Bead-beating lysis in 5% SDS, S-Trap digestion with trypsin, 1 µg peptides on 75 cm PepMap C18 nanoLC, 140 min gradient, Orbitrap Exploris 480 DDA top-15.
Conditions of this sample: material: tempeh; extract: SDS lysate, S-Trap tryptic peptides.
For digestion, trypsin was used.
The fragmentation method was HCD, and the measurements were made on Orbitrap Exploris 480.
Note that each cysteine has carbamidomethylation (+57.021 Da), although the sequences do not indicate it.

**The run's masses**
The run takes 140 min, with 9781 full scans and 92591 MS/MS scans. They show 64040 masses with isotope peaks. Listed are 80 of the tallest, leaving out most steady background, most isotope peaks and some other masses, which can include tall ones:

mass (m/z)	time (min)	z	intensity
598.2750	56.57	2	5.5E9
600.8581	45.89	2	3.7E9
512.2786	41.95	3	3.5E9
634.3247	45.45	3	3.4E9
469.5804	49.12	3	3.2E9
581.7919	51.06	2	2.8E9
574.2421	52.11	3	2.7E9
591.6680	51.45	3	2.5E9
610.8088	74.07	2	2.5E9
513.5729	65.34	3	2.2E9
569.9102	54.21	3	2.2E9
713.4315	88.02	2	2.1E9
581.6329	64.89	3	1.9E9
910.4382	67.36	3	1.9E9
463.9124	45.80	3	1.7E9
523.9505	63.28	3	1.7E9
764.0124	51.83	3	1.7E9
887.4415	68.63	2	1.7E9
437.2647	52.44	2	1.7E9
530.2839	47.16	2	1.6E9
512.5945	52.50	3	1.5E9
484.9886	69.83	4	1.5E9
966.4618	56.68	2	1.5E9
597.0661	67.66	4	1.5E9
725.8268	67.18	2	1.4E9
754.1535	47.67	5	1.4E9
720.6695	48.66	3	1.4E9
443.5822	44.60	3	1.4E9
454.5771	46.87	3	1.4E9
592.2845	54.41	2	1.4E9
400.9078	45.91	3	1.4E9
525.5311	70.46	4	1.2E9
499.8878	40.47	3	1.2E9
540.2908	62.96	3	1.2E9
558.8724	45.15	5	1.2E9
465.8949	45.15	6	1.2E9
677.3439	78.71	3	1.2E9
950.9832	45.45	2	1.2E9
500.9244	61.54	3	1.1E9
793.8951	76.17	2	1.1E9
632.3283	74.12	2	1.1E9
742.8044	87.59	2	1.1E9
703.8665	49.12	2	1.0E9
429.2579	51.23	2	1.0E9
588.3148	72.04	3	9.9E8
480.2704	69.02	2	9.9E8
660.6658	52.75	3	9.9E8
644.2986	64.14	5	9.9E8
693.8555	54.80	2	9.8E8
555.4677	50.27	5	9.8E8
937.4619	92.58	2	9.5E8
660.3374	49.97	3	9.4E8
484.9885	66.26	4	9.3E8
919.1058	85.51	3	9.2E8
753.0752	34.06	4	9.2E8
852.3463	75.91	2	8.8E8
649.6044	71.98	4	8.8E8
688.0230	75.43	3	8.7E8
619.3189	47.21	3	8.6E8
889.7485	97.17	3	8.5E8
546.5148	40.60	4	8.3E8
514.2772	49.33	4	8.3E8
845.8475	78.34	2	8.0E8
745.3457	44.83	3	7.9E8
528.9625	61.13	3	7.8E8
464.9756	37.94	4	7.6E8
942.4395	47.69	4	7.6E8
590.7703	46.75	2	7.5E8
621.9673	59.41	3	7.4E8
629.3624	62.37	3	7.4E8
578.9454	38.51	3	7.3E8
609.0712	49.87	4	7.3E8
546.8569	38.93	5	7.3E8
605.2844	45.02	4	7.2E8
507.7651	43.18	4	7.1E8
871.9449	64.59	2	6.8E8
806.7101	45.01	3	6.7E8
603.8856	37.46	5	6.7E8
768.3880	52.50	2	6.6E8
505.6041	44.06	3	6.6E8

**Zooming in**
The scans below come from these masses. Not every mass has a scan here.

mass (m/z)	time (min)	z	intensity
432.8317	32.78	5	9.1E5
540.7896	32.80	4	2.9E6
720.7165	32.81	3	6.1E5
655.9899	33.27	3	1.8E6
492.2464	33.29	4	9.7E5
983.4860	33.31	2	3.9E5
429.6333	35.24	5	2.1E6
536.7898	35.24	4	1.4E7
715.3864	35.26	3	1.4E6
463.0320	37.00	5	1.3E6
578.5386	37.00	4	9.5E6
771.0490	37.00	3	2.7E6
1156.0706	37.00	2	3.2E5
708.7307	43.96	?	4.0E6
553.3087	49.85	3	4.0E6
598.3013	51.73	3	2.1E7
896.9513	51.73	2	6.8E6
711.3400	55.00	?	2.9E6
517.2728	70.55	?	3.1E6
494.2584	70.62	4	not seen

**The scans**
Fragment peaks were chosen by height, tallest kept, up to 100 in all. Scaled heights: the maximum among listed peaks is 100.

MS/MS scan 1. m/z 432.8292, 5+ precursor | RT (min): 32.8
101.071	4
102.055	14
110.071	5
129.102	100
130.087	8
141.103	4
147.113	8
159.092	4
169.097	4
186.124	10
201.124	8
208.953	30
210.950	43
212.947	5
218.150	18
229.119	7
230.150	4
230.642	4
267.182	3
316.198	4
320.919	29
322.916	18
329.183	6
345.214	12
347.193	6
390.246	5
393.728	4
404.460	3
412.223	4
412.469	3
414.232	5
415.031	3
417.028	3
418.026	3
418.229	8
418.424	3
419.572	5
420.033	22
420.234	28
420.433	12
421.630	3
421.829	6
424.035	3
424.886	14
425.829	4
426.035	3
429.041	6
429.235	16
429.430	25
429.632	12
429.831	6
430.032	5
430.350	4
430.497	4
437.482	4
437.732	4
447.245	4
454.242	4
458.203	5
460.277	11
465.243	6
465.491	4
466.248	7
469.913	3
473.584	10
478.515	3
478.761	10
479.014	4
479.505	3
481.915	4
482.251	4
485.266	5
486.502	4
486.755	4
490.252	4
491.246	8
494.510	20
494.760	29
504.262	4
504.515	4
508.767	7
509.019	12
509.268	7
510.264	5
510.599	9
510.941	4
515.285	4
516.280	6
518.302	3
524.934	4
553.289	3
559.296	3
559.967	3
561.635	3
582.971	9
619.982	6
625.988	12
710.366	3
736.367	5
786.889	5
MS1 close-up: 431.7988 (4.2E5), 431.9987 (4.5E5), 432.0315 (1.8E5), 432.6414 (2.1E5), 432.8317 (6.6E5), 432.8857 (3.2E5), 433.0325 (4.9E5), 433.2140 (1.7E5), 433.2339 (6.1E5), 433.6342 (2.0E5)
Annotation:
m/z 147.11: y1
m/z 218.15: y2
m/z 347.19: y3
m/z 460.28: y4
m/z 230.64: y4(2+)
m/z 345.21: y6(2+)
m/z 473.58: y12(3+)
m/z 516.28: y13(3+)
m/z 559.30: y14(3+)
m/z 582.97: y15(3+)
m/z 625.99: y16(3+)
m/z 186.12: b2
m/z 414.23: b4
m/z 485.27: b5
m/z 736.37: b13(2+)
m/z 491.25: b13(3+)
m/z 786.89: b14(2+)
m/z 524.93: b14(3+)
m/z 129.10: y1-H2O
m/z 130.09: y1-NH3
m/z 201.12: y2-NH3
m/z 329.18: y3-H2O
m/z 169.10: b2-NH3
m/z 267.18: b3-H2O
m/z 420.03: parent-CH4SO(5+)
m/z 429.24: parent-H2O(5+)
m/z 429.43: parent-NH3(5+)
m/z 102.06: E immonium
m/z 420.23: parent-CH4SO(5+) iso1
m/z 420.43: parent-CH4SO(5+) iso2
m/z 429.63: parent-NH3(5+) iso1
m/z 429.83: parent-NH3(5+) iso2
m/z 430.03: parent-NH3(5+) iso3
Candidate: GKVEAEKARPM(ox)EETKLEAK 90%

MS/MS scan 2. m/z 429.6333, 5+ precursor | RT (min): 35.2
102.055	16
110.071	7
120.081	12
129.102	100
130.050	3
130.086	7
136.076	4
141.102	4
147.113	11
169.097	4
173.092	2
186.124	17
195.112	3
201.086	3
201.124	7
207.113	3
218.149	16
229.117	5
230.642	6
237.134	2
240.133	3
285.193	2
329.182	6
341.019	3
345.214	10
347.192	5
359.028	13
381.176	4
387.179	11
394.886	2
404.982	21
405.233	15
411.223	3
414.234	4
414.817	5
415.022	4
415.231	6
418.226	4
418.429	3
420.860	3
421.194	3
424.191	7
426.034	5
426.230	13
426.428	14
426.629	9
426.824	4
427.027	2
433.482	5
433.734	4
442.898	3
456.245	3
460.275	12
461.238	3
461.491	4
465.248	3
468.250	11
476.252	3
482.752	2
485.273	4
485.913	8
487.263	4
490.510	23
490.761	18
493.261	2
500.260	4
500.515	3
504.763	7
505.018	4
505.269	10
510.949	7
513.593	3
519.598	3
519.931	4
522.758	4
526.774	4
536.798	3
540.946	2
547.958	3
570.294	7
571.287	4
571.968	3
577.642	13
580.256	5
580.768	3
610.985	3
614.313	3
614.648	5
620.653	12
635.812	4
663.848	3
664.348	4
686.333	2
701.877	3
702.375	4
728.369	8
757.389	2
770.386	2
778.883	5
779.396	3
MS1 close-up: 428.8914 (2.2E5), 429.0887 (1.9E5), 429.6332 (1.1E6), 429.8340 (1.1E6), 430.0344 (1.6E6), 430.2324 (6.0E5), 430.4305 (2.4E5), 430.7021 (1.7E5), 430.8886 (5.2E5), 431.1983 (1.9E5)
Relative to scan 1, the neutral mass is about 15.98 Da lighter. The peaks in common include that scan's b4, b5, y1, y2, y3, y4, y4(2+) and y6(2+). Moved by the same mass, divided by the ion's charge: that scan's b13(2+) to 728.37, b13(3+) to 485.91, b14(2+) to 778.88, b14(3+) to 519.60, y12(3+) to 468.25.
Annotation:
m/z 147.11: y1
m/z 218.15: y2
m/z 347.19: y3
m/z 460.28: y4
m/z 230.64: y4(2+)
m/z 345.21: y6(2+)
m/z 701.88: y12(2+)
m/z 468.25: y12(3+)
m/z 510.95: y13(3+)
m/z 577.64: y15(3+)
m/z 620.65: y16(3+)
m/z 418.23: y18(5+)
m/z 186.12: b2
m/z 285.19: b3
m/z 414.23: b4
m/z 485.27: b5
m/z 614.31: b6
m/z 663.85: b12(2+)
m/z 442.90: b12(3+)
m/z 728.37: b13(2+)
m/z 485.91: b13(3+)
m/z 778.88: b14(2+)
m/z 519.60: b14(3+)
m/z 129.10: y1-H2O
m/z 130.09: y1-NH3
m/z 201.12: y2-NH3
m/z 329.18: y3-H2O
m/z 465.25: y8-H2O(2+)
m/z 169.10: b2-NH3
m/z 770.39: b14-NH3(2+)
m/z 426.03: parent-H2O(5+)
m/z 426.23: parent-NH3(5+)
m/z 102.06: E immonium
m/z 418.43: y18(5+) iso1
m/z 426.43: parent-NH3(5+) iso1
m/z 426.63: parent-NH3(5+) iso2
m/z 519.93: b14(3+) iso1
m/z 664.35: b12(2+) iso1
m/z 702.38: y12(2+) iso1
Candidate: GKVEAEKARPMEETKLEAK 99%

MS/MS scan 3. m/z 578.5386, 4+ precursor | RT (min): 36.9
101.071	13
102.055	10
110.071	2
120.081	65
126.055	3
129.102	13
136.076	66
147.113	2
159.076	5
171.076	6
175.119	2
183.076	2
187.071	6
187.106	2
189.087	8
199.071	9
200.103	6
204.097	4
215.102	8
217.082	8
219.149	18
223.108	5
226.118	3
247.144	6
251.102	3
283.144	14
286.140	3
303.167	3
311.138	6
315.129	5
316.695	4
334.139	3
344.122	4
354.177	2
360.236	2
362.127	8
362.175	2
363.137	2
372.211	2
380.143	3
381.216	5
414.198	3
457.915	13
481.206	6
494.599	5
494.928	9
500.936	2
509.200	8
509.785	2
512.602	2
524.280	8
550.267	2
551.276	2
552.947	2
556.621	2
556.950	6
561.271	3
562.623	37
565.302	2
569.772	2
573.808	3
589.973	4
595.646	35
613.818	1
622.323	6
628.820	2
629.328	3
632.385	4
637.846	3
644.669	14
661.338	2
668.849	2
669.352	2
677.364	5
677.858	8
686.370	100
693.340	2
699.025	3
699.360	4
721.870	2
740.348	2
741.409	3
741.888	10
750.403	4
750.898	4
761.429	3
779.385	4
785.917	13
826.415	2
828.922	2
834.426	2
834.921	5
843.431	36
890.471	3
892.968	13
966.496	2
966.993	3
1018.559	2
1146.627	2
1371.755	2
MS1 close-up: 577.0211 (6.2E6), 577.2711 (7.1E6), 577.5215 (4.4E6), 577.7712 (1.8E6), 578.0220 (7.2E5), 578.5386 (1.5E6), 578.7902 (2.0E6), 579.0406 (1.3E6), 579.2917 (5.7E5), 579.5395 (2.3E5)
Annotation:
m/z 147.11: y1
m/z 360.24: y3
m/z 632.39: y6
m/z 316.70: y6(2+)
m/z 761.43: y7
m/z 381.22: y7(2+)
m/z 890.47: y8
m/z 1018.56: y9
m/z 509.79: y9(2+)
m/z 1146.63: y10
m/z 573.81: y10(2+)
m/z 637.85: y11(2+)
m/z 686.37: y12(2+)
m/z 457.92: y12(3+)
m/z 750.40: y13(2+)
m/z 785.92: y14(2+)
m/z 524.28: y14(3+)
m/z 843.43: y15(2+)
m/z 562.62: y15(3+)
m/z 892.97: y16(2+)
m/z 595.65: y16(3+)
m/z 966.50: y17(2+)
m/z 644.67: y17(3+)
m/z 699.03: y18(3+)
m/z 217.08: b2
m/z 380.14: b3
m/z 129.10: y1-H2O
m/z 372.21: y7-H2O(2+)
m/z 565.30: y10-NH3(2+)
m/z 629.33: y11-NH3(2+)
m/z 677.36: y12-H2O(2+)
m/z 677.86: y12-NH3(2+)
m/z 741.89: y13-NH3(2+)
m/z 834.43: y15-H2O(2+)
m/z 834.92: y15-NH3(2+)
m/z 199.07: b2-H2O
m/z 509.20: b4-H2O
m/z 102.06: a1
m/z 189.09: a2
m/z 159.08: DA-CO internal
m/z 187.07: DA internal
m/z 187.11: VD-CO internal
m/z 200.10: AQ internal
m/z 215.10: VD internal
m/z 219.15: FV-CO internal
m/z 223.11: SY-CO internal
m/z 226.12: QP internal
m/z 247.14: FV internal
m/z 251.10: SY internal
m/z 283.14: YF-CO internal
m/z 286.14: VDA internal
m/z 311.14: YF internal
m/z 315.13: DAQ internal
m/z 354.18: QPQ internal
m/z 414.20: VDAQ internal
m/z 101.07: Q immonium
m/z 120.08: F immonium
m/z 136.08: Y immonium
m/z 699.36: y18(3+) iso1
m/z 966.99: y17(2+) iso1
Candidate: ESYFVDAQPQQKEEGSKGRK 99%

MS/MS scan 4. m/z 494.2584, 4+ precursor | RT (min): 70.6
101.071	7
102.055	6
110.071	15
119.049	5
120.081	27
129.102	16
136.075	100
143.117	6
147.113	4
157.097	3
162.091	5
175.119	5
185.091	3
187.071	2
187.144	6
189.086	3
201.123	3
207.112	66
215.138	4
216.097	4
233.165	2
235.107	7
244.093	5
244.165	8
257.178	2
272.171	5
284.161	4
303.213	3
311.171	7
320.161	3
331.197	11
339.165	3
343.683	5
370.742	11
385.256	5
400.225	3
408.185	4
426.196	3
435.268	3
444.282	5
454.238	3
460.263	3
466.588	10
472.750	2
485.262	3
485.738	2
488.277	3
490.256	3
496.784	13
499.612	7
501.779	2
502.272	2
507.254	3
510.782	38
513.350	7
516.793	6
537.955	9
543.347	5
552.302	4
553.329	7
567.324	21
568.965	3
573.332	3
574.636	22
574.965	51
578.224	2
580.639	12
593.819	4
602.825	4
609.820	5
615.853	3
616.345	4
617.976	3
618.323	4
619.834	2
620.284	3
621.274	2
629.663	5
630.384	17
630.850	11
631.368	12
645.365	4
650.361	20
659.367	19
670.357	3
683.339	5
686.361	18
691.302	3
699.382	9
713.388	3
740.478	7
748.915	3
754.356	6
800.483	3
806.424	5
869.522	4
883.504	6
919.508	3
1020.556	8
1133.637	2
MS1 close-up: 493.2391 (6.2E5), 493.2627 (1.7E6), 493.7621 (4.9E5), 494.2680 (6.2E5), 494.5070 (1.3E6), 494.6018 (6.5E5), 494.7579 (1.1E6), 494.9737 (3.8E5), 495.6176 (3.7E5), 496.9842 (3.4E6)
Annotation:
m/z 175.12: y1
m/z 272.17: y2
m/z 385.26: y3
m/z 513.35: y4
m/z 257.18: y4(2+)
m/z 740.48: y7
m/z 370.74: y7(2+)
m/z 869.52: y8
m/z 435.27: y8(2+)
m/z 516.79: y9(2+)
m/z 573.33: y10(2+)
m/z 630.85: y11(2+)
m/z 699.38: y12(2+)
m/z 466.59: y12(3+)
m/z 748.92: y13(2+)
m/z 499.61: y13(3+)
m/z 806.42: y14(2+)
m/z 537.96: y14(3+)
m/z 580.64: y15(3+)
m/z 629.66: y16(3+)
m/z 235.11: b2
m/z 207.11: a2
m/z 187.07: EG internal
m/z 216.10: QD-CO internal
m/z 244.09: QD internal
m/z 101.07: Q immonium
m/z 102.06: E immonium
m/z 110.07: H immonium
m/z 120.08: F immonium
m/z 136.08: Y immonium
Candidate: SFQDVHDLYEGGIKLPR 99%

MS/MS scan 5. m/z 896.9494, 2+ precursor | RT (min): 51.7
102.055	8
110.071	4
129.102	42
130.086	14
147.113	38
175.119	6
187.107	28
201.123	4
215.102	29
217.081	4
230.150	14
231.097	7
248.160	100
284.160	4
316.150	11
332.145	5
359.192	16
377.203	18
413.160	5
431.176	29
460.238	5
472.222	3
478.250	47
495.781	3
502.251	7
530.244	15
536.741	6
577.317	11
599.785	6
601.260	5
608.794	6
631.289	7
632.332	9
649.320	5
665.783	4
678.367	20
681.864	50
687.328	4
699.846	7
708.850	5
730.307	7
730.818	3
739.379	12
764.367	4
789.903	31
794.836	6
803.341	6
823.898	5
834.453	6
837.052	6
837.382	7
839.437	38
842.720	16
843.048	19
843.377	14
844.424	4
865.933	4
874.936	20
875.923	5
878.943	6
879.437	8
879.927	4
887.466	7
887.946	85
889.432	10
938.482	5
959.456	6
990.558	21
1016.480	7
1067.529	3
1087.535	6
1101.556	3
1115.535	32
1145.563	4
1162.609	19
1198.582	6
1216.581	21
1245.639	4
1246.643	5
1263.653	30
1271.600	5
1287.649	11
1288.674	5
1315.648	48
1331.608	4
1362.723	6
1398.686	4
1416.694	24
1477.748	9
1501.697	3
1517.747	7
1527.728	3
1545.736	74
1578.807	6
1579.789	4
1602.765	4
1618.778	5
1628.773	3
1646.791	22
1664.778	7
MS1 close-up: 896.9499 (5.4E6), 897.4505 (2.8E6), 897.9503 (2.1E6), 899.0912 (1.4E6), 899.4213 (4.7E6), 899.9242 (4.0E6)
Annotation:
m/z 147.11: y1
m/z 248.16: y2
m/z 377.20: y3
m/z 478.25: y4
m/z 577.32: y5
m/z 678.37: y6
m/z 834.45: y8
m/z 990.56: y9
m/z 495.78: y9(2+)
m/z 1162.61: y11
m/z 1263.65: y12
m/z 632.33: y12(2+)
m/z 1362.72: y13
m/z 681.86: y13(2+)
m/z 1477.75: y14
m/z 739.38: y14(2+)
m/z 1578.81: y15
m/z 789.90: y15(2+)
m/z 839.44: y16(2+)
m/z 215.10: b2
m/z 316.15: b3
m/z 431.18: b4
m/z 530.24: b5
m/z 631.29: b6
m/z 803.34: b8
m/z 1115.54: b11
m/z 1216.58: b12
m/z 608.79: b12(2+)
m/z 1315.65: b13
m/z 1416.69: b14
m/z 708.85: b14(2+)
m/z 1545.74: b15
m/z 1646.79: b16
m/z 823.90: b16(2+)
m/z 129.10: y1-H2O
m/z 130.09: y1-NH3
m/z 230.15: y2-H2O
m/z 359.19: y3-H2O
m/z 460.24: y4-H2O
m/z 1245.64: y12-H2O
m/z 599.79: b12-H2O(2+)
m/z 649.32: b13-H2O(2+)
m/z 1398.69: b14-H2O
m/z 699.85: b14-H2O(2+)
m/z 1527.73: b15-H2O
m/z 764.37: b15-H2O(2+)
m/z 1628.77: b16-H2O
m/z 187.11: a2
m/z 502.25: a5
m/z 1087.54: a11
m/z 1287.65: a13
m/z 1517.75: a15
m/z 887.95: parent-H2O(2+)
m/z 201.12: VT internal
m/z 217.08: TD internal
m/z 231.10: TE internal
m/z 332.15: TET internal
m/z 102.06: E immonium
m/z 1246.64: y12-H2O iso1
Candidate: DVTDVTGDRGVTVTETK 99%

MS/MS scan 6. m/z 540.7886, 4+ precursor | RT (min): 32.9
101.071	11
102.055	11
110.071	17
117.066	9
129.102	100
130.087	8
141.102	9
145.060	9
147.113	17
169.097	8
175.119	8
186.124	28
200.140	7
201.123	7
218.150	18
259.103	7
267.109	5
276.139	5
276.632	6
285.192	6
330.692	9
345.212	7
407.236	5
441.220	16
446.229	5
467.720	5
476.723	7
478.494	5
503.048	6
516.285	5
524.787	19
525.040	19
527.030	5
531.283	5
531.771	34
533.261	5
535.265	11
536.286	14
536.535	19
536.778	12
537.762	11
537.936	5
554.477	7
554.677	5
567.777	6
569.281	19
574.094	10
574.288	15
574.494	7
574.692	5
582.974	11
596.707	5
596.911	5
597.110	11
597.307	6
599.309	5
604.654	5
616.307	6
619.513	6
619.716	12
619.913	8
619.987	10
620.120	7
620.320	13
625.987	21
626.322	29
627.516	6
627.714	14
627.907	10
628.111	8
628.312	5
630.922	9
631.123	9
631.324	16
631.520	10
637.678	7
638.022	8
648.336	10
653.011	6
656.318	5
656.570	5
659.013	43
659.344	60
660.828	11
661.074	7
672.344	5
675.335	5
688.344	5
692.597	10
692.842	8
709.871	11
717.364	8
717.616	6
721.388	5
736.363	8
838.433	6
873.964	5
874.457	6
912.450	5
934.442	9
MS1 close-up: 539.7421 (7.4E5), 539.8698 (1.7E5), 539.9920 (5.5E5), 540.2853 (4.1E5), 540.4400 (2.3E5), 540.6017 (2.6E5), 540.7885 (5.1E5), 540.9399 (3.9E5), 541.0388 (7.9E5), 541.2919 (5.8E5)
Same neutral mass as scan 1, at another charge and at about the same time. The peaks in common include scan 1's b2, b13(2+), y1, y2, y6(2+), y13(3+), y15(3+) and y16(3+).
Annotation:
m/z 147.11: y1
m/z 218.15: y2
m/z 345.21: y6(2+)
m/z 709.87: y12(2+)
m/z 516.29: y13(3+)
m/z 838.43: y14(2+)
m/z 873.96: y15(2+)
m/z 582.97: y15(3+)
m/z 625.99: y16(3+)
m/z 659.01: y17(3+)
m/z 186.12: b2
m/z 285.19: b3
m/z 736.36: b13(2+)
m/z 648.34: b17(3+)
m/z 129.10: y1-H2O
m/z 130.09: y1-NH3
m/z 200.14: y2-H2O
m/z 201.12: y2-NH3
m/z 169.10: b2-NH3
m/z 524.79: parent-CH4SO(4+)
m/z 536.29: parent-H2O(4+)
m/z 536.54: parent-NH3(4+)
m/z 102.06: E immonium
m/z 525.04: parent-CH4SO(4+) iso1
m/z 626.32: y16(3+) iso1
m/z 659.34: y17(3+) iso1
Candidate: GKVEAEKARPM(ox)EETKLEAK 99%

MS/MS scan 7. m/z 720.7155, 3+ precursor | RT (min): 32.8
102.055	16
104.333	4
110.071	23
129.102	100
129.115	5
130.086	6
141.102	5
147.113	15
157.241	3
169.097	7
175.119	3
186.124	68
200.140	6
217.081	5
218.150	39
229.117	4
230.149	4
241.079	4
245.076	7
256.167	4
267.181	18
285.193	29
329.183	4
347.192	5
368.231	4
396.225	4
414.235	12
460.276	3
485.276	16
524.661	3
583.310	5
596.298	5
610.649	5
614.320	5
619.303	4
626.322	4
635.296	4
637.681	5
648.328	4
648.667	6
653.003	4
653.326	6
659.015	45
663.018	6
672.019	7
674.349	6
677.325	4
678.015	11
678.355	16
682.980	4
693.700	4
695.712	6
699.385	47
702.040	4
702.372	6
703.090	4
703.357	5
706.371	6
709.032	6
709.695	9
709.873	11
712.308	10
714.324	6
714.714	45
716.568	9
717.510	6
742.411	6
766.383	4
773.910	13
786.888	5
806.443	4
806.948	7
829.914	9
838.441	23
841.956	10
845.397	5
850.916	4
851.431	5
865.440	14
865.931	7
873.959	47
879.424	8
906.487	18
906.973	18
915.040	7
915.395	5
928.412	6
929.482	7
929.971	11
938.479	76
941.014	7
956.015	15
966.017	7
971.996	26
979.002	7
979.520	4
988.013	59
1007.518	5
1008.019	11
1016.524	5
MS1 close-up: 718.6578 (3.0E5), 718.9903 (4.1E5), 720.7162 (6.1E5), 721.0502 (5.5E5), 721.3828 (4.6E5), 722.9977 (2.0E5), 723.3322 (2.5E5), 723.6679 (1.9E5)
The same neutral mass as scan 6, in a different charge state and at about the same time. Shared peaks include that scan's b2, b3, y1, y2, y12(2+), y14(2+), y15(2+) and y17(3+).
Annotation:
m/z 147.11: y1
m/z 218.15: y2
m/z 347.19: y3
m/z 460.28: y4
m/z 596.30: y10(2+)
m/z 674.35: y11(2+)
m/z 709.87: y12(2+)
m/z 773.91: y13(2+)
m/z 838.44: y14(2+)
m/z 873.96: y15(2+)
m/z 938.48: y16(2+)
m/z 988.01: y17(2+)
m/z 659.02: y17(3+)
m/z 186.12: b2
m/z 285.19: b3
m/z 414.24: b4
m/z 485.28: b5
m/z 614.32: b6
m/z 742.41: b7
m/z 786.89: b14(2+)
m/z 972.00: b17(2+)
m/z 1007.52: b18(2+)
m/z 129.10: y1-H2O
m/z 130.09: y1-NH3
m/z 200.14: y2-H2O
m/z 329.18: y3-H2O
m/z 929.48: y8-H2O
m/z 806.44: y14-CH4SO(2+)
m/z 829.91: y14-NH3(2+)
m/z 841.96: y15-CH4SO(2+)
m/z 865.44: y15-NH3(2+)
m/z 929.97: y16-NH3(2+)
m/z 956.02: y17-CH4SO(2+)
m/z 979.00: y17-H2O(2+)
m/z 169.10: b2-NH3
m/z 267.18: b3-H2O
m/z 396.23: b4-H2O
m/z 699.39: parent-CH4SO(3+)
m/z 714.71: parent-H2O(3+)
m/z 229.12: VE internal
m/z 230.15: TK internal
m/z 102.06: E immonium
m/z 129.12: R immonium
m/z 806.95: y14-CH4SO(2+) iso1
m/z 1008.02: b18(2+) iso1
Candidate: GKVEAEKARPM(ox)EETKLEAK 99%

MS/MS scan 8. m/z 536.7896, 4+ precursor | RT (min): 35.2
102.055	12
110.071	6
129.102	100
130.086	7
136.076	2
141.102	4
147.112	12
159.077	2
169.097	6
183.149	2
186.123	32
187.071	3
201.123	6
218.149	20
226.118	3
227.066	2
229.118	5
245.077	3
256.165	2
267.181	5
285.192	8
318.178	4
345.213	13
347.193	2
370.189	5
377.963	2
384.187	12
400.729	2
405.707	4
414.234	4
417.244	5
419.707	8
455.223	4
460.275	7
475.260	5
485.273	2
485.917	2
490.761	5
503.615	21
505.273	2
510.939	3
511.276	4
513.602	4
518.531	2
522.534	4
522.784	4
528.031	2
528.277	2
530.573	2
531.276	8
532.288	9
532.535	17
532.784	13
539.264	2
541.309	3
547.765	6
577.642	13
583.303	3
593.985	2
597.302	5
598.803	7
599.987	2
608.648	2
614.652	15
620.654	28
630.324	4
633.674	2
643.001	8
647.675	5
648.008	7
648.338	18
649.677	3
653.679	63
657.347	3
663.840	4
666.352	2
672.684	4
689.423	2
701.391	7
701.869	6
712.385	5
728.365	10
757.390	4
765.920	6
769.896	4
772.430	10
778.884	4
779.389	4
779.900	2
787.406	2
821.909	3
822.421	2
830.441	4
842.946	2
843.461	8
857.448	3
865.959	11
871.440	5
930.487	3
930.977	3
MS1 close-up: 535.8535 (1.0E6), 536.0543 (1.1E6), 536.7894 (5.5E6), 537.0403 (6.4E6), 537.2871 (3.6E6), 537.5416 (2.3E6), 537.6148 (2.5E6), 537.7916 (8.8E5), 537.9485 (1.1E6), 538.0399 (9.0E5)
The same neutral mass as scan 2, in a different charge state and at about the same time. Recurring here: scan 2's y1, y2, y3, y4, y6(2+), y12(2+), y15(3+) and y16(3+).
Annotation:
m/z 147.11: y1
m/z 218.15: y2
m/z 347.19: y3
m/z 460.28: y4
m/z 689.42: y6
m/z 345.21: y6(2+)
m/z 666.35: y11(2+)
m/z 701.87: y12(2+)
m/z 765.92: y13(2+)
m/z 830.44: y14(2+)
m/z 865.96: y15(2+)
m/z 577.64: y15(3+)
m/z 930.49: y16(2+)
m/z 620.65: y16(3+)
m/z 653.68: y17(3+)
m/z 522.53: y18(4+)
m/z 186.12: b2
m/z 285.19: b3
m/z 414.23: b4
m/z 485.27: b5
m/z 663.84: b12(2+)
m/z 728.37: b13(2+)
m/z 485.92: b13(3+)
m/z 778.88: b14(2+)
m/z 842.95: b15(2+)
m/z 599.99: b16(3+)
m/z 643.00: b17(3+)
m/z 129.10: y1-H2O
m/z 130.09: y1-NH3
m/z 201.12: y2-NH3
m/z 400.73: y7-H2O(2+)
m/z 657.35: y11-H2O(2+)
m/z 857.45: y15-NH3(2+)
m/z 169.10: b2-NH3
m/z 267.18: b3-H2O
m/z 532.29: parent-H2O(4+)
m/z 532.54: parent-NH3(4+)
m/z 229.12: VE internal
m/z 102.06: E immonium
m/z 522.78: y18(4+) iso1
m/z 532.78: parent-NH3(4+) iso1
m/z 779.39: b14(2+) iso1
Candidate: GKVEAEKARPMEETKLEAK 99%

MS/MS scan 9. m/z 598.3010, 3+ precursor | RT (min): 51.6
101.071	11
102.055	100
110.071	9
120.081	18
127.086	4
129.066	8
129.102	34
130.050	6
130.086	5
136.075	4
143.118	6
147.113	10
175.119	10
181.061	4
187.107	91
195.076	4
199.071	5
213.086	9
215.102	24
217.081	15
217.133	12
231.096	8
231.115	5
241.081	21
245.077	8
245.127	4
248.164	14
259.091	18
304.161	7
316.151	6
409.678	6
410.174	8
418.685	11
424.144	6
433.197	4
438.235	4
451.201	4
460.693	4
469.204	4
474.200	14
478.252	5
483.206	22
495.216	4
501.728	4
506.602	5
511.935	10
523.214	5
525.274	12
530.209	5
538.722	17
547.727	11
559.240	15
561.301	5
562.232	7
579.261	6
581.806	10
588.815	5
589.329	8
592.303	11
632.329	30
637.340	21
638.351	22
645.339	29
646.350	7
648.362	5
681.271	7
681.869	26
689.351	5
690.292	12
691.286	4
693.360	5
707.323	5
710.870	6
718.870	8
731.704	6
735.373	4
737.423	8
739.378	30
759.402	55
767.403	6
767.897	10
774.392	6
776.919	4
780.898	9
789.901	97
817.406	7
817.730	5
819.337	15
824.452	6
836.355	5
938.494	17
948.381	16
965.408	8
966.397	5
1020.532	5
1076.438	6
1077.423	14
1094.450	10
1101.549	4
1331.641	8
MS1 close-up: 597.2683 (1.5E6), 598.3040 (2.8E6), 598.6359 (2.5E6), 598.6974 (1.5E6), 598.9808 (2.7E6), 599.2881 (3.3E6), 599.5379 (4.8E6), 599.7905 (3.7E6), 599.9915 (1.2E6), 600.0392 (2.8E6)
The same neutral mass as scan 5, in a different charge state and at about the same time. The peaks in common include scan 5's b3, y1, y2, y4, y12(2+), y13(2+), y14(2+) and y15(2+).
Annotation:
m/z 147.11: y1
m/z 248.16: y2
m/z 478.25: y4
m/z 581.81: y11(2+)
m/z 632.33: y12(2+)
m/z 681.87: y13(2+)
m/z 739.38: y14(2+)
m/z 789.90: y15(2+)
m/z 215.10: b2
m/z 316.15: b3
m/z 129.10: y1-H2O
m/z 130.09: y1-NH3
m/z 231.12: y4-NH3(2+)
m/z 780.90: y15-H2O(2+)
m/z 187.11: a2
m/z 592.30: parent-H2O(3+)
m/z 102.06: E immonium
Candidate: DVTDVTGDRGVTVTETK 99%

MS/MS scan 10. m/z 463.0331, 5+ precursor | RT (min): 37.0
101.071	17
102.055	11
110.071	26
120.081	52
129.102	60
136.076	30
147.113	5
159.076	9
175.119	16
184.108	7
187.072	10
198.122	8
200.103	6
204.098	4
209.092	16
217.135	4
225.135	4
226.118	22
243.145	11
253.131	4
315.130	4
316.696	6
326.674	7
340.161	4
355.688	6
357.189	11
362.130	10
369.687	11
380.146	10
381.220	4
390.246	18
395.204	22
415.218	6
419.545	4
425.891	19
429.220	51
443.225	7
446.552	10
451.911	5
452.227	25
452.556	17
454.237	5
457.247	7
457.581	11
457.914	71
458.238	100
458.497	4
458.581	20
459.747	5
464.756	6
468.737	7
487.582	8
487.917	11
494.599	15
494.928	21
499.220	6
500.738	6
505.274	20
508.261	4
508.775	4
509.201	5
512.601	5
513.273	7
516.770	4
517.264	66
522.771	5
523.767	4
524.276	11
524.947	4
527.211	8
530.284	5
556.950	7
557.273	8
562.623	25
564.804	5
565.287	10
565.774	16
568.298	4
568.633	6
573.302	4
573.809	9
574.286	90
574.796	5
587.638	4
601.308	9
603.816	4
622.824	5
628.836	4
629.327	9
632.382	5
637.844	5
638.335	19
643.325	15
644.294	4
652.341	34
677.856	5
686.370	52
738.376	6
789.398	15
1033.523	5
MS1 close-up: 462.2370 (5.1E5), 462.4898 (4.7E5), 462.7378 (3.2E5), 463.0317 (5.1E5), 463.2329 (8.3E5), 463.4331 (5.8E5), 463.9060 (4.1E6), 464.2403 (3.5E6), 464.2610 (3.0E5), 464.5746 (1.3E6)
The same neutral mass as scan 3, at another charge and at about the same time. Shared peaks include scan 3's y6(2+), y7(2+), y10(2+), y11(2+), y12(2+), y12(3+), y14(3+) and y15(3+).
Annotation:
m/z 147.11: y1
m/z 632.38: y6
m/z 316.70: y6(2+)
m/z 381.22: y7(2+)
m/z 573.81: y10(2+)
m/z 637.84: y11(2+)
m/z 686.37: y12(2+)
m/z 457.91: y12(3+)
m/z 524.28: y14(3+)
m/z 562.62: y15(3+)
m/z 380.15: b3
m/z 527.21: b4
m/z 129.10: y1-H2O
m/z 564.80: y10-H2O(2+)
m/z 628.84: y11-H2O(2+)
m/z 629.33: y11-NH3(2+)
m/z 677.86: y12-NH3(2+)
m/z 362.13: b3-H2O
m/z 509.20: b4-H2O
m/z 102.06: a1
m/z 499.22: a4
m/z 315.13: DAQ internal
m/z 101.07: Q immonium
m/z 120.08: F immonium
m/z 136.08: Y immonium
Candidate: ESYFVDAQPQQKEEGSKGRK 99%

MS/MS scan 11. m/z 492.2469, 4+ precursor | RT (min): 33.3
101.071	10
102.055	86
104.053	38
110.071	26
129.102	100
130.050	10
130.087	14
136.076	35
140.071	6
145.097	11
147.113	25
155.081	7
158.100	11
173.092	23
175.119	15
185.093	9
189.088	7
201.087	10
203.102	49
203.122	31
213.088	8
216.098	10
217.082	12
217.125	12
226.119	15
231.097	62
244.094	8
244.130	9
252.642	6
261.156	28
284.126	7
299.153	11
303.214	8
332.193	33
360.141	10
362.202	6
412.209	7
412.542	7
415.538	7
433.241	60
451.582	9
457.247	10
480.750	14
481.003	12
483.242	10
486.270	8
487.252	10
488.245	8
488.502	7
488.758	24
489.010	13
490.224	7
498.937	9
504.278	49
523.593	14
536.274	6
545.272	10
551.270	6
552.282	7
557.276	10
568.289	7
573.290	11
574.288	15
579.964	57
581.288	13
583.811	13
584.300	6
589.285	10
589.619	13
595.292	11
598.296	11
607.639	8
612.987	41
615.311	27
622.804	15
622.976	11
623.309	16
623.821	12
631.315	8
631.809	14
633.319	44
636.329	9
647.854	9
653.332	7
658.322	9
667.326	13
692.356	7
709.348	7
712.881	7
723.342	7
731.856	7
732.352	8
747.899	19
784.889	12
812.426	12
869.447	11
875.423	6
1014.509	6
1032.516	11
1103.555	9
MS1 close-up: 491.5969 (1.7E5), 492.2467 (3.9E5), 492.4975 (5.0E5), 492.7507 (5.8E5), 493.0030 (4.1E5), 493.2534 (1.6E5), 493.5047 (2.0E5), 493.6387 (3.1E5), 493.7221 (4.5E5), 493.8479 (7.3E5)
Annotation:
m/z 147.11: y1
m/z 261.16: y2
m/z 332.19: y3
m/z 433.24: y4
m/z 217.13: y4(2+)
m/z 504.28: y5
m/z 252.64: y5(2+)
m/z 633.32: y6
m/z 536.27: y15(3+)
m/z 231.10: b2
m/z 360.14: b3
m/z 589.29: b5
m/z 1032.52: b9
m/z 581.29: b10(2+)
m/z 631.81: b11(2+)
m/z 667.33: b12(2+)
m/z 731.86: b13(2+)
m/z 129.10: y1-H2O
m/z 130.09: y1-NH3
m/z 244.13: y2-NH3
m/z 486.27: y5-H2O
m/z 487.25: y5-NH3
m/z 615.31: y6-H2O
m/z 213.09: b2-H2O
m/z 1014.51: b9-H2O
m/z 622.80: b11-H2O(2+)
m/z 658.32: b12-H2O(2+)
m/z 723.34: b13-NH3(2+)
m/z 203.10: a2
m/z 102.06: E immonium
m/z 623.31: b11-H2O(2+) iso1
m/z 732.35: b13(2+) iso1
Candidate: TEETKEKVSETAEATANK 99%

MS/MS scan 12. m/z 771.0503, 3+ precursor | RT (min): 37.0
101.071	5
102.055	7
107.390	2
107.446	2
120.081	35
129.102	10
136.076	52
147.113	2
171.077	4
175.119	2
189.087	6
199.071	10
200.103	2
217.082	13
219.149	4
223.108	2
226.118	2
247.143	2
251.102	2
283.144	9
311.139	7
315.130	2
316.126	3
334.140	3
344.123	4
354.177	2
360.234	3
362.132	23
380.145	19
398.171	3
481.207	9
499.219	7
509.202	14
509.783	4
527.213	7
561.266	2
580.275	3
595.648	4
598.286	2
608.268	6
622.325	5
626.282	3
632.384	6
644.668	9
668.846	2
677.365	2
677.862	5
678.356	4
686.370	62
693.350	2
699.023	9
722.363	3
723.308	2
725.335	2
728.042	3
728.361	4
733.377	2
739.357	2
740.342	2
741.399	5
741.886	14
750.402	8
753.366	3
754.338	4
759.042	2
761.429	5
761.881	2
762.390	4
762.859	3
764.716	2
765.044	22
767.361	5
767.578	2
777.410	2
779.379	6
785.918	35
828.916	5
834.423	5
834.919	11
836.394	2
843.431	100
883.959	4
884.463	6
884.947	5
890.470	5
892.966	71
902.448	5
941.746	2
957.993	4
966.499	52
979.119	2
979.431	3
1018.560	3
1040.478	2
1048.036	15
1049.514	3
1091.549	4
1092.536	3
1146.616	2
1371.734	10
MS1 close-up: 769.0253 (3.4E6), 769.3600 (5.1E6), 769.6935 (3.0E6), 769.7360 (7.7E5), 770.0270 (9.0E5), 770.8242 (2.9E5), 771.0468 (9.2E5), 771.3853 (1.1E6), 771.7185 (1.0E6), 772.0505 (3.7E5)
Same neutral mass as scan 10, in a different charge state and at about the same time. Recurring here: that scan's b3, b4, y1, y6 and y12(2+).
Annotation:
m/z 147.11: y1
m/z 360.23: y3
m/z 632.38: y6
m/z 761.43: y7
m/z 890.47: y8
m/z 1018.56: y9
m/z 509.78: y9(2+)
m/z 1146.62: y10
m/z 1371.73: y12
m/z 686.37: y12(2+)
m/z 750.40: y13(2+)
m/z 785.92: y14(2+)
m/z 843.43: y15(2+)
m/z 892.97: y16(2+)
m/z 966.50: y17(2+)
m/z 644.67: y17(3+)
m/z 1048.04: y18(2+)
m/z 699.02: y18(3+)
m/z 1091.55: y19(2+)
m/z 217.08: b2
m/z 380.15: b3
m/z 527.21: b4
m/z 626.28: b5
m/z 129.10: y1-H2O
m/z 677.37: y12-H2O(2+)
m/z 677.86: y12-NH3(2+)
m/z 741.40: y13-H2O(2+)
m/z 741.89: y13-NH3(2+)
m/z 777.41: y14-NH3(2+)
m/z 834.42: y15-H2O(2+)
m/z 834.92: y15-NH3(2+)
m/z 883.96: y16-H2O(2+)
m/z 957.99: y17-NH3(2+)
m/z 199.07: b2-H2O
m/z 362.13: b3-H2O
m/z 509.20: b4-H2O
m/z 608.27: b5-H2O
m/z 102.06: a1
m/z 189.09: a2
m/z 499.22: a4
m/z 598.29: a5
m/z 765.04: parent-H2O(3+)
m/z 200.10: AQ internal
m/z 219.15: FV-CO internal
m/z 223.11: SY-CO internal
m/z 226.12: QP internal
m/z 247.14: FV internal
m/z 251.10: SY internal
m/z 283.14: YF-CO internal
m/z 311.14: YF internal
m/z 315.13: DAQ internal
m/z 354.18: QPQ internal
m/z 398.17: SYF internal
m/z 101.07: Q immonium
m/z 120.08: F immonium
m/z 136.08: Y immonium
m/z 884.46: y16-H2O(2+) iso1
Candidate: ESYFVDAQPQQKEEGSKGRK 99%

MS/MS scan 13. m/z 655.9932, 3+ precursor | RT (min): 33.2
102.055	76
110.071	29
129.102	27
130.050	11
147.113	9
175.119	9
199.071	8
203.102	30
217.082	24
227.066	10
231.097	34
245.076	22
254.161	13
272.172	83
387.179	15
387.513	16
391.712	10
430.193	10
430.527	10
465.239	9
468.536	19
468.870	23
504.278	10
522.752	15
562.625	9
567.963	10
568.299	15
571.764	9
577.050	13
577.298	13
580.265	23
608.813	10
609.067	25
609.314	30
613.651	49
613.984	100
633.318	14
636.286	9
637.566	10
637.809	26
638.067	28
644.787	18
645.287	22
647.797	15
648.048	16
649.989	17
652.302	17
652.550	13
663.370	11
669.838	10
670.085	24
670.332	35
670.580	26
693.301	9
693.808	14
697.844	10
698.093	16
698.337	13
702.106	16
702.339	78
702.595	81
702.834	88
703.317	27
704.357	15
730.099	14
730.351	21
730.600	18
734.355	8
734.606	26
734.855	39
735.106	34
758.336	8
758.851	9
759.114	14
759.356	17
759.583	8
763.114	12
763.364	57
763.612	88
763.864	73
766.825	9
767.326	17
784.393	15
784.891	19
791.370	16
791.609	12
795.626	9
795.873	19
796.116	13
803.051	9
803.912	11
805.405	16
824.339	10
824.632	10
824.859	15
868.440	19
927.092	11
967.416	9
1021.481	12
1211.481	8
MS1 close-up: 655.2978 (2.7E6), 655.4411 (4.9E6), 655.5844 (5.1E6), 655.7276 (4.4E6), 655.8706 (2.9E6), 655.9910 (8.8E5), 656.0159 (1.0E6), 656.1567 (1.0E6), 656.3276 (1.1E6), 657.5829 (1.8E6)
The same neutral mass as scan 11, in a different charge state and at about the same time. Shared peaks include scan 11's b2, y1, y5 and y6.
Annotation:
m/z 147.11: y1
m/z 504.28: y5
m/z 633.32: y6
m/z 704.36: y7
m/z 805.41: y8
m/z 1021.48: y10
m/z 803.91: y15(2+)
m/z 868.44: y16(2+)
m/z 231.10: b2
m/z 129.10: y1-H2O
m/z 758.85: b14-NH3(2+)
m/z 203.10: a2
m/z 649.99: parent-H2O(3+)
m/z 102.06: E immonium
Candidate: TEETKEKVSETAEATANK 90%

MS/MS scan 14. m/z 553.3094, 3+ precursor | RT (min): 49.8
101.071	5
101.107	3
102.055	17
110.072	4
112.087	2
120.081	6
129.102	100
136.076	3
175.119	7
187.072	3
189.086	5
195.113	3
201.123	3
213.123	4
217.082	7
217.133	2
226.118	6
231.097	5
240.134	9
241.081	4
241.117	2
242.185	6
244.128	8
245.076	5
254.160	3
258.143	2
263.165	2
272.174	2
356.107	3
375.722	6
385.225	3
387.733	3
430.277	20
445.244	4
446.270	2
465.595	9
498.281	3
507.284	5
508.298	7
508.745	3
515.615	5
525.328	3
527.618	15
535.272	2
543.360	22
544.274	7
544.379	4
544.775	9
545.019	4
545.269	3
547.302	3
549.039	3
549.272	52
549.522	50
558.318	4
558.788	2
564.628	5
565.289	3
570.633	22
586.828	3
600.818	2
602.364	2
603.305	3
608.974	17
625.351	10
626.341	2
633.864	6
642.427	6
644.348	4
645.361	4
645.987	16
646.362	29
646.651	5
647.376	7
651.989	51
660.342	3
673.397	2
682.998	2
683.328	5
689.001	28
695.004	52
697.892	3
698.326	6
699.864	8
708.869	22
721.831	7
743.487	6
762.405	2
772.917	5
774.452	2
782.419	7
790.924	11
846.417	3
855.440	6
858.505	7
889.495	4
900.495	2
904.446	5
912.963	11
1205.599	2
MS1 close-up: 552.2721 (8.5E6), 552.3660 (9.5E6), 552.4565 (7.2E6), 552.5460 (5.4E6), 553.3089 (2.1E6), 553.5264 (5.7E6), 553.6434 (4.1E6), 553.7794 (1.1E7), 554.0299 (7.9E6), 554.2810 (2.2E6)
Annotation:
m/z 175.12: y1
m/z 430.28: y4
m/z 543.36: y5
m/z 642.43: y6
m/z 858.51: y8
m/z 644.35: y12(2+)
m/z 708.87: y13(2+)
m/z 772.92: y14(2+)
m/z 515.62: y14(3+)
m/z 242.19: b2
m/z 508.75: b9(2+)
m/z 699.86: y13-H2O(2+)
m/z 549.27: b10-H2O(2+)
m/z 547.30: parent-H2O(3+)
m/z 101.11: K immonium
m/z 102.06: E immonium
m/z 112.09: R-NH3 immonium
Candidate: LKEDADKDTVLGVVR 99%

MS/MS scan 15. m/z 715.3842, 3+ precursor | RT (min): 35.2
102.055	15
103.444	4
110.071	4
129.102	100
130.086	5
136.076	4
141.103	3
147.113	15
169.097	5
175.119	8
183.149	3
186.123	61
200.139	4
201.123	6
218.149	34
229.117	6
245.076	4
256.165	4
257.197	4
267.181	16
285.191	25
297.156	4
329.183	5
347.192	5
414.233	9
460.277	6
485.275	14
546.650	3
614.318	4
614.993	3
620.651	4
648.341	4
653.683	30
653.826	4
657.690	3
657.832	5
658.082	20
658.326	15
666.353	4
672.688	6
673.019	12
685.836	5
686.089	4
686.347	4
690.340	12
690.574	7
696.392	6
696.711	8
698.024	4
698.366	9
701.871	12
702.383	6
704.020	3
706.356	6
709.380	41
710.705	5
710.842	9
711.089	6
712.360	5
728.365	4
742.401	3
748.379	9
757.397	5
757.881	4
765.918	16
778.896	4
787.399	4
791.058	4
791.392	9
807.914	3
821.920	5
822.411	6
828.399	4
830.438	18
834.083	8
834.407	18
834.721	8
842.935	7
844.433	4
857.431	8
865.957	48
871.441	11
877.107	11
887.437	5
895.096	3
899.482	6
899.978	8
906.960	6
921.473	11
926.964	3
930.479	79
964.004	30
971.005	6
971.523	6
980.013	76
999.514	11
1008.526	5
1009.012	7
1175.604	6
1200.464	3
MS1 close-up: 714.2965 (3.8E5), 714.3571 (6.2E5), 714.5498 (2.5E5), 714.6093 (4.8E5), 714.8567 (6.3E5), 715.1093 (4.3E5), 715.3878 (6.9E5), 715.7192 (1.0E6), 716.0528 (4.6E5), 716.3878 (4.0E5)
The same neutral mass as scan 2, at another charge and at about the same time. The peaks in common include that scan's b13(2+), b14(2+), y1, y2, y3, y4, y12(2+) and y16(3+).
Annotation:
m/z 147.11: y1
m/z 218.15: y2
m/z 347.19: y3
m/z 460.28: y4
m/z 1175.60: y10
m/z 666.35: y11(2+)
m/z 701.87: y12(2+)
m/z 765.92: y13(2+)
m/z 830.44: y14(2+)
m/z 865.96: y15(2+)
m/z 930.48: y16(2+)
m/z 620.65: y16(3+)
m/z 980.01: y17(2+)
m/z 186.12: b2
m/z 285.19: b3
m/z 414.23: b4
m/z 485.28: b5
m/z 614.32: b6
m/z 742.40: b7
m/z 728.37: b13(2+)
m/z 778.90: b14(2+)
m/z 842.94: b15(2+)
m/z 899.48: b16(2+)
m/z 964.00: b17(2+)
m/z 999.51: b18(2+)
m/z 129.10: y1-H2O
m/z 130.09: y1-NH3
m/z 200.14: y2-H2O
m/z 201.12: y2-NH3
m/z 329.18: y3-H2O
m/z 757.40: y13-NH3(2+)
m/z 821.92: y14-NH3(2+)
m/z 921.47: y16-H2O(2+)
m/z 971.01: y17-H2O(2+)
m/z 169.10: b2-NH3
m/z 267.18: b3-H2O
m/z 257.20: a3
m/z 709.38: parent-H2O(3+)
m/z 229.12: VE internal
m/z 102.06: E immonium
m/z 899.98: b16(2+) iso1
Candidate: GKVEAEKARPMEETKLEAK 99%

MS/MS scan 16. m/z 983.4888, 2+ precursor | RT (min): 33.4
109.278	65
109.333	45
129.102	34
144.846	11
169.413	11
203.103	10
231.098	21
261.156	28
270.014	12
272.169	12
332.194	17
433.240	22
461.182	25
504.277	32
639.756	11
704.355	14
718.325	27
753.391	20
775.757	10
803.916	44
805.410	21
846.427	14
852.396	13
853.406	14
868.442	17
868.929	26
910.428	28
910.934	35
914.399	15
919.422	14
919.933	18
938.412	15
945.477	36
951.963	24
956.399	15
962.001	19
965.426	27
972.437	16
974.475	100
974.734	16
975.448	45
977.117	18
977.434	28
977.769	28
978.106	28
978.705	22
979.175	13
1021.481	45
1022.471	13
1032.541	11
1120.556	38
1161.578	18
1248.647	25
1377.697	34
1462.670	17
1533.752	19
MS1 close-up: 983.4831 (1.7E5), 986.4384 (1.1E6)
Same neutral mass as scan 11, in a different charge state and at about the same time. Recurring here: that scan's b2, y2, y3, y4 and y5.
Annotation:
m/z 261.16: y2
m/z 332.19: y3
m/z 433.24: y4
m/z 504.28: y5
m/z 704.36: y7
m/z 805.41: y8
m/z 1021.48: y10
m/z 1120.56: y11
m/z 1248.65: y12
m/z 1377.70: y13
m/z 753.39: y14(2+)
m/z 803.92: y15(2+)
m/z 868.44: y16(2+)
m/z 231.10: b2
m/z 461.18: b4
m/z 718.33: b6
m/z 846.43: b7
m/z 945.48: b8
m/z 1032.54: b9
m/z 1161.58: b10
m/z 1462.67: b13
m/z 1533.75: b14
m/z 853.41: b16(2+)
m/z 910.43: b17(2+)
m/z 129.10: y1-H2O
m/z 203.10: a2
m/z 974.48: parent-H2O(2+)
m/z 910.93: b17(2+) iso1
Candidate: TEETKEKVSETAEATANK 90%

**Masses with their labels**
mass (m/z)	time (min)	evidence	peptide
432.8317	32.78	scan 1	GKVEAEKARPM(ox)EETKLEAK
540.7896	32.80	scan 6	GKVEAEKARPM(ox)EETKLEAK
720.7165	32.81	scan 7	GKVEAEKARPM(ox)EETKLEAK
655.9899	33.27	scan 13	TEETKEKVSETAEATANK
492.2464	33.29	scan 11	TEETKEKVSETAEATANK
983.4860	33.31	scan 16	TEETKEKVSETAEATANK
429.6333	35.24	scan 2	GKVEAEKARPMEETKLEAK
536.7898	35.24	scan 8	GKVEAEKARPMEETKLEAK
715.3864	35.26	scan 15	GKVEAEKARPMEETKLEAK
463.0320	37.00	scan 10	ESYFVDAQPQQKEEGSKGRK
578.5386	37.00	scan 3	ESYFVDAQPQQKEEGSKGRK
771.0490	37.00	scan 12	ESYFVDAQPQQKEEGSKGRK
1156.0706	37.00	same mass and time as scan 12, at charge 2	ESYFVDAQPQQKEEGSKGRK
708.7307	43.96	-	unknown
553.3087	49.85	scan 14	LKEDADKDTVLGVVR
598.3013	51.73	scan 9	DVTDVTGDRGVTVTETK
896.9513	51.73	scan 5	DVTDVTGDRGVTVTETK
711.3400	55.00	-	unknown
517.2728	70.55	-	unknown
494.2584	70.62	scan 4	SFQDVHDLYEGGIKLPR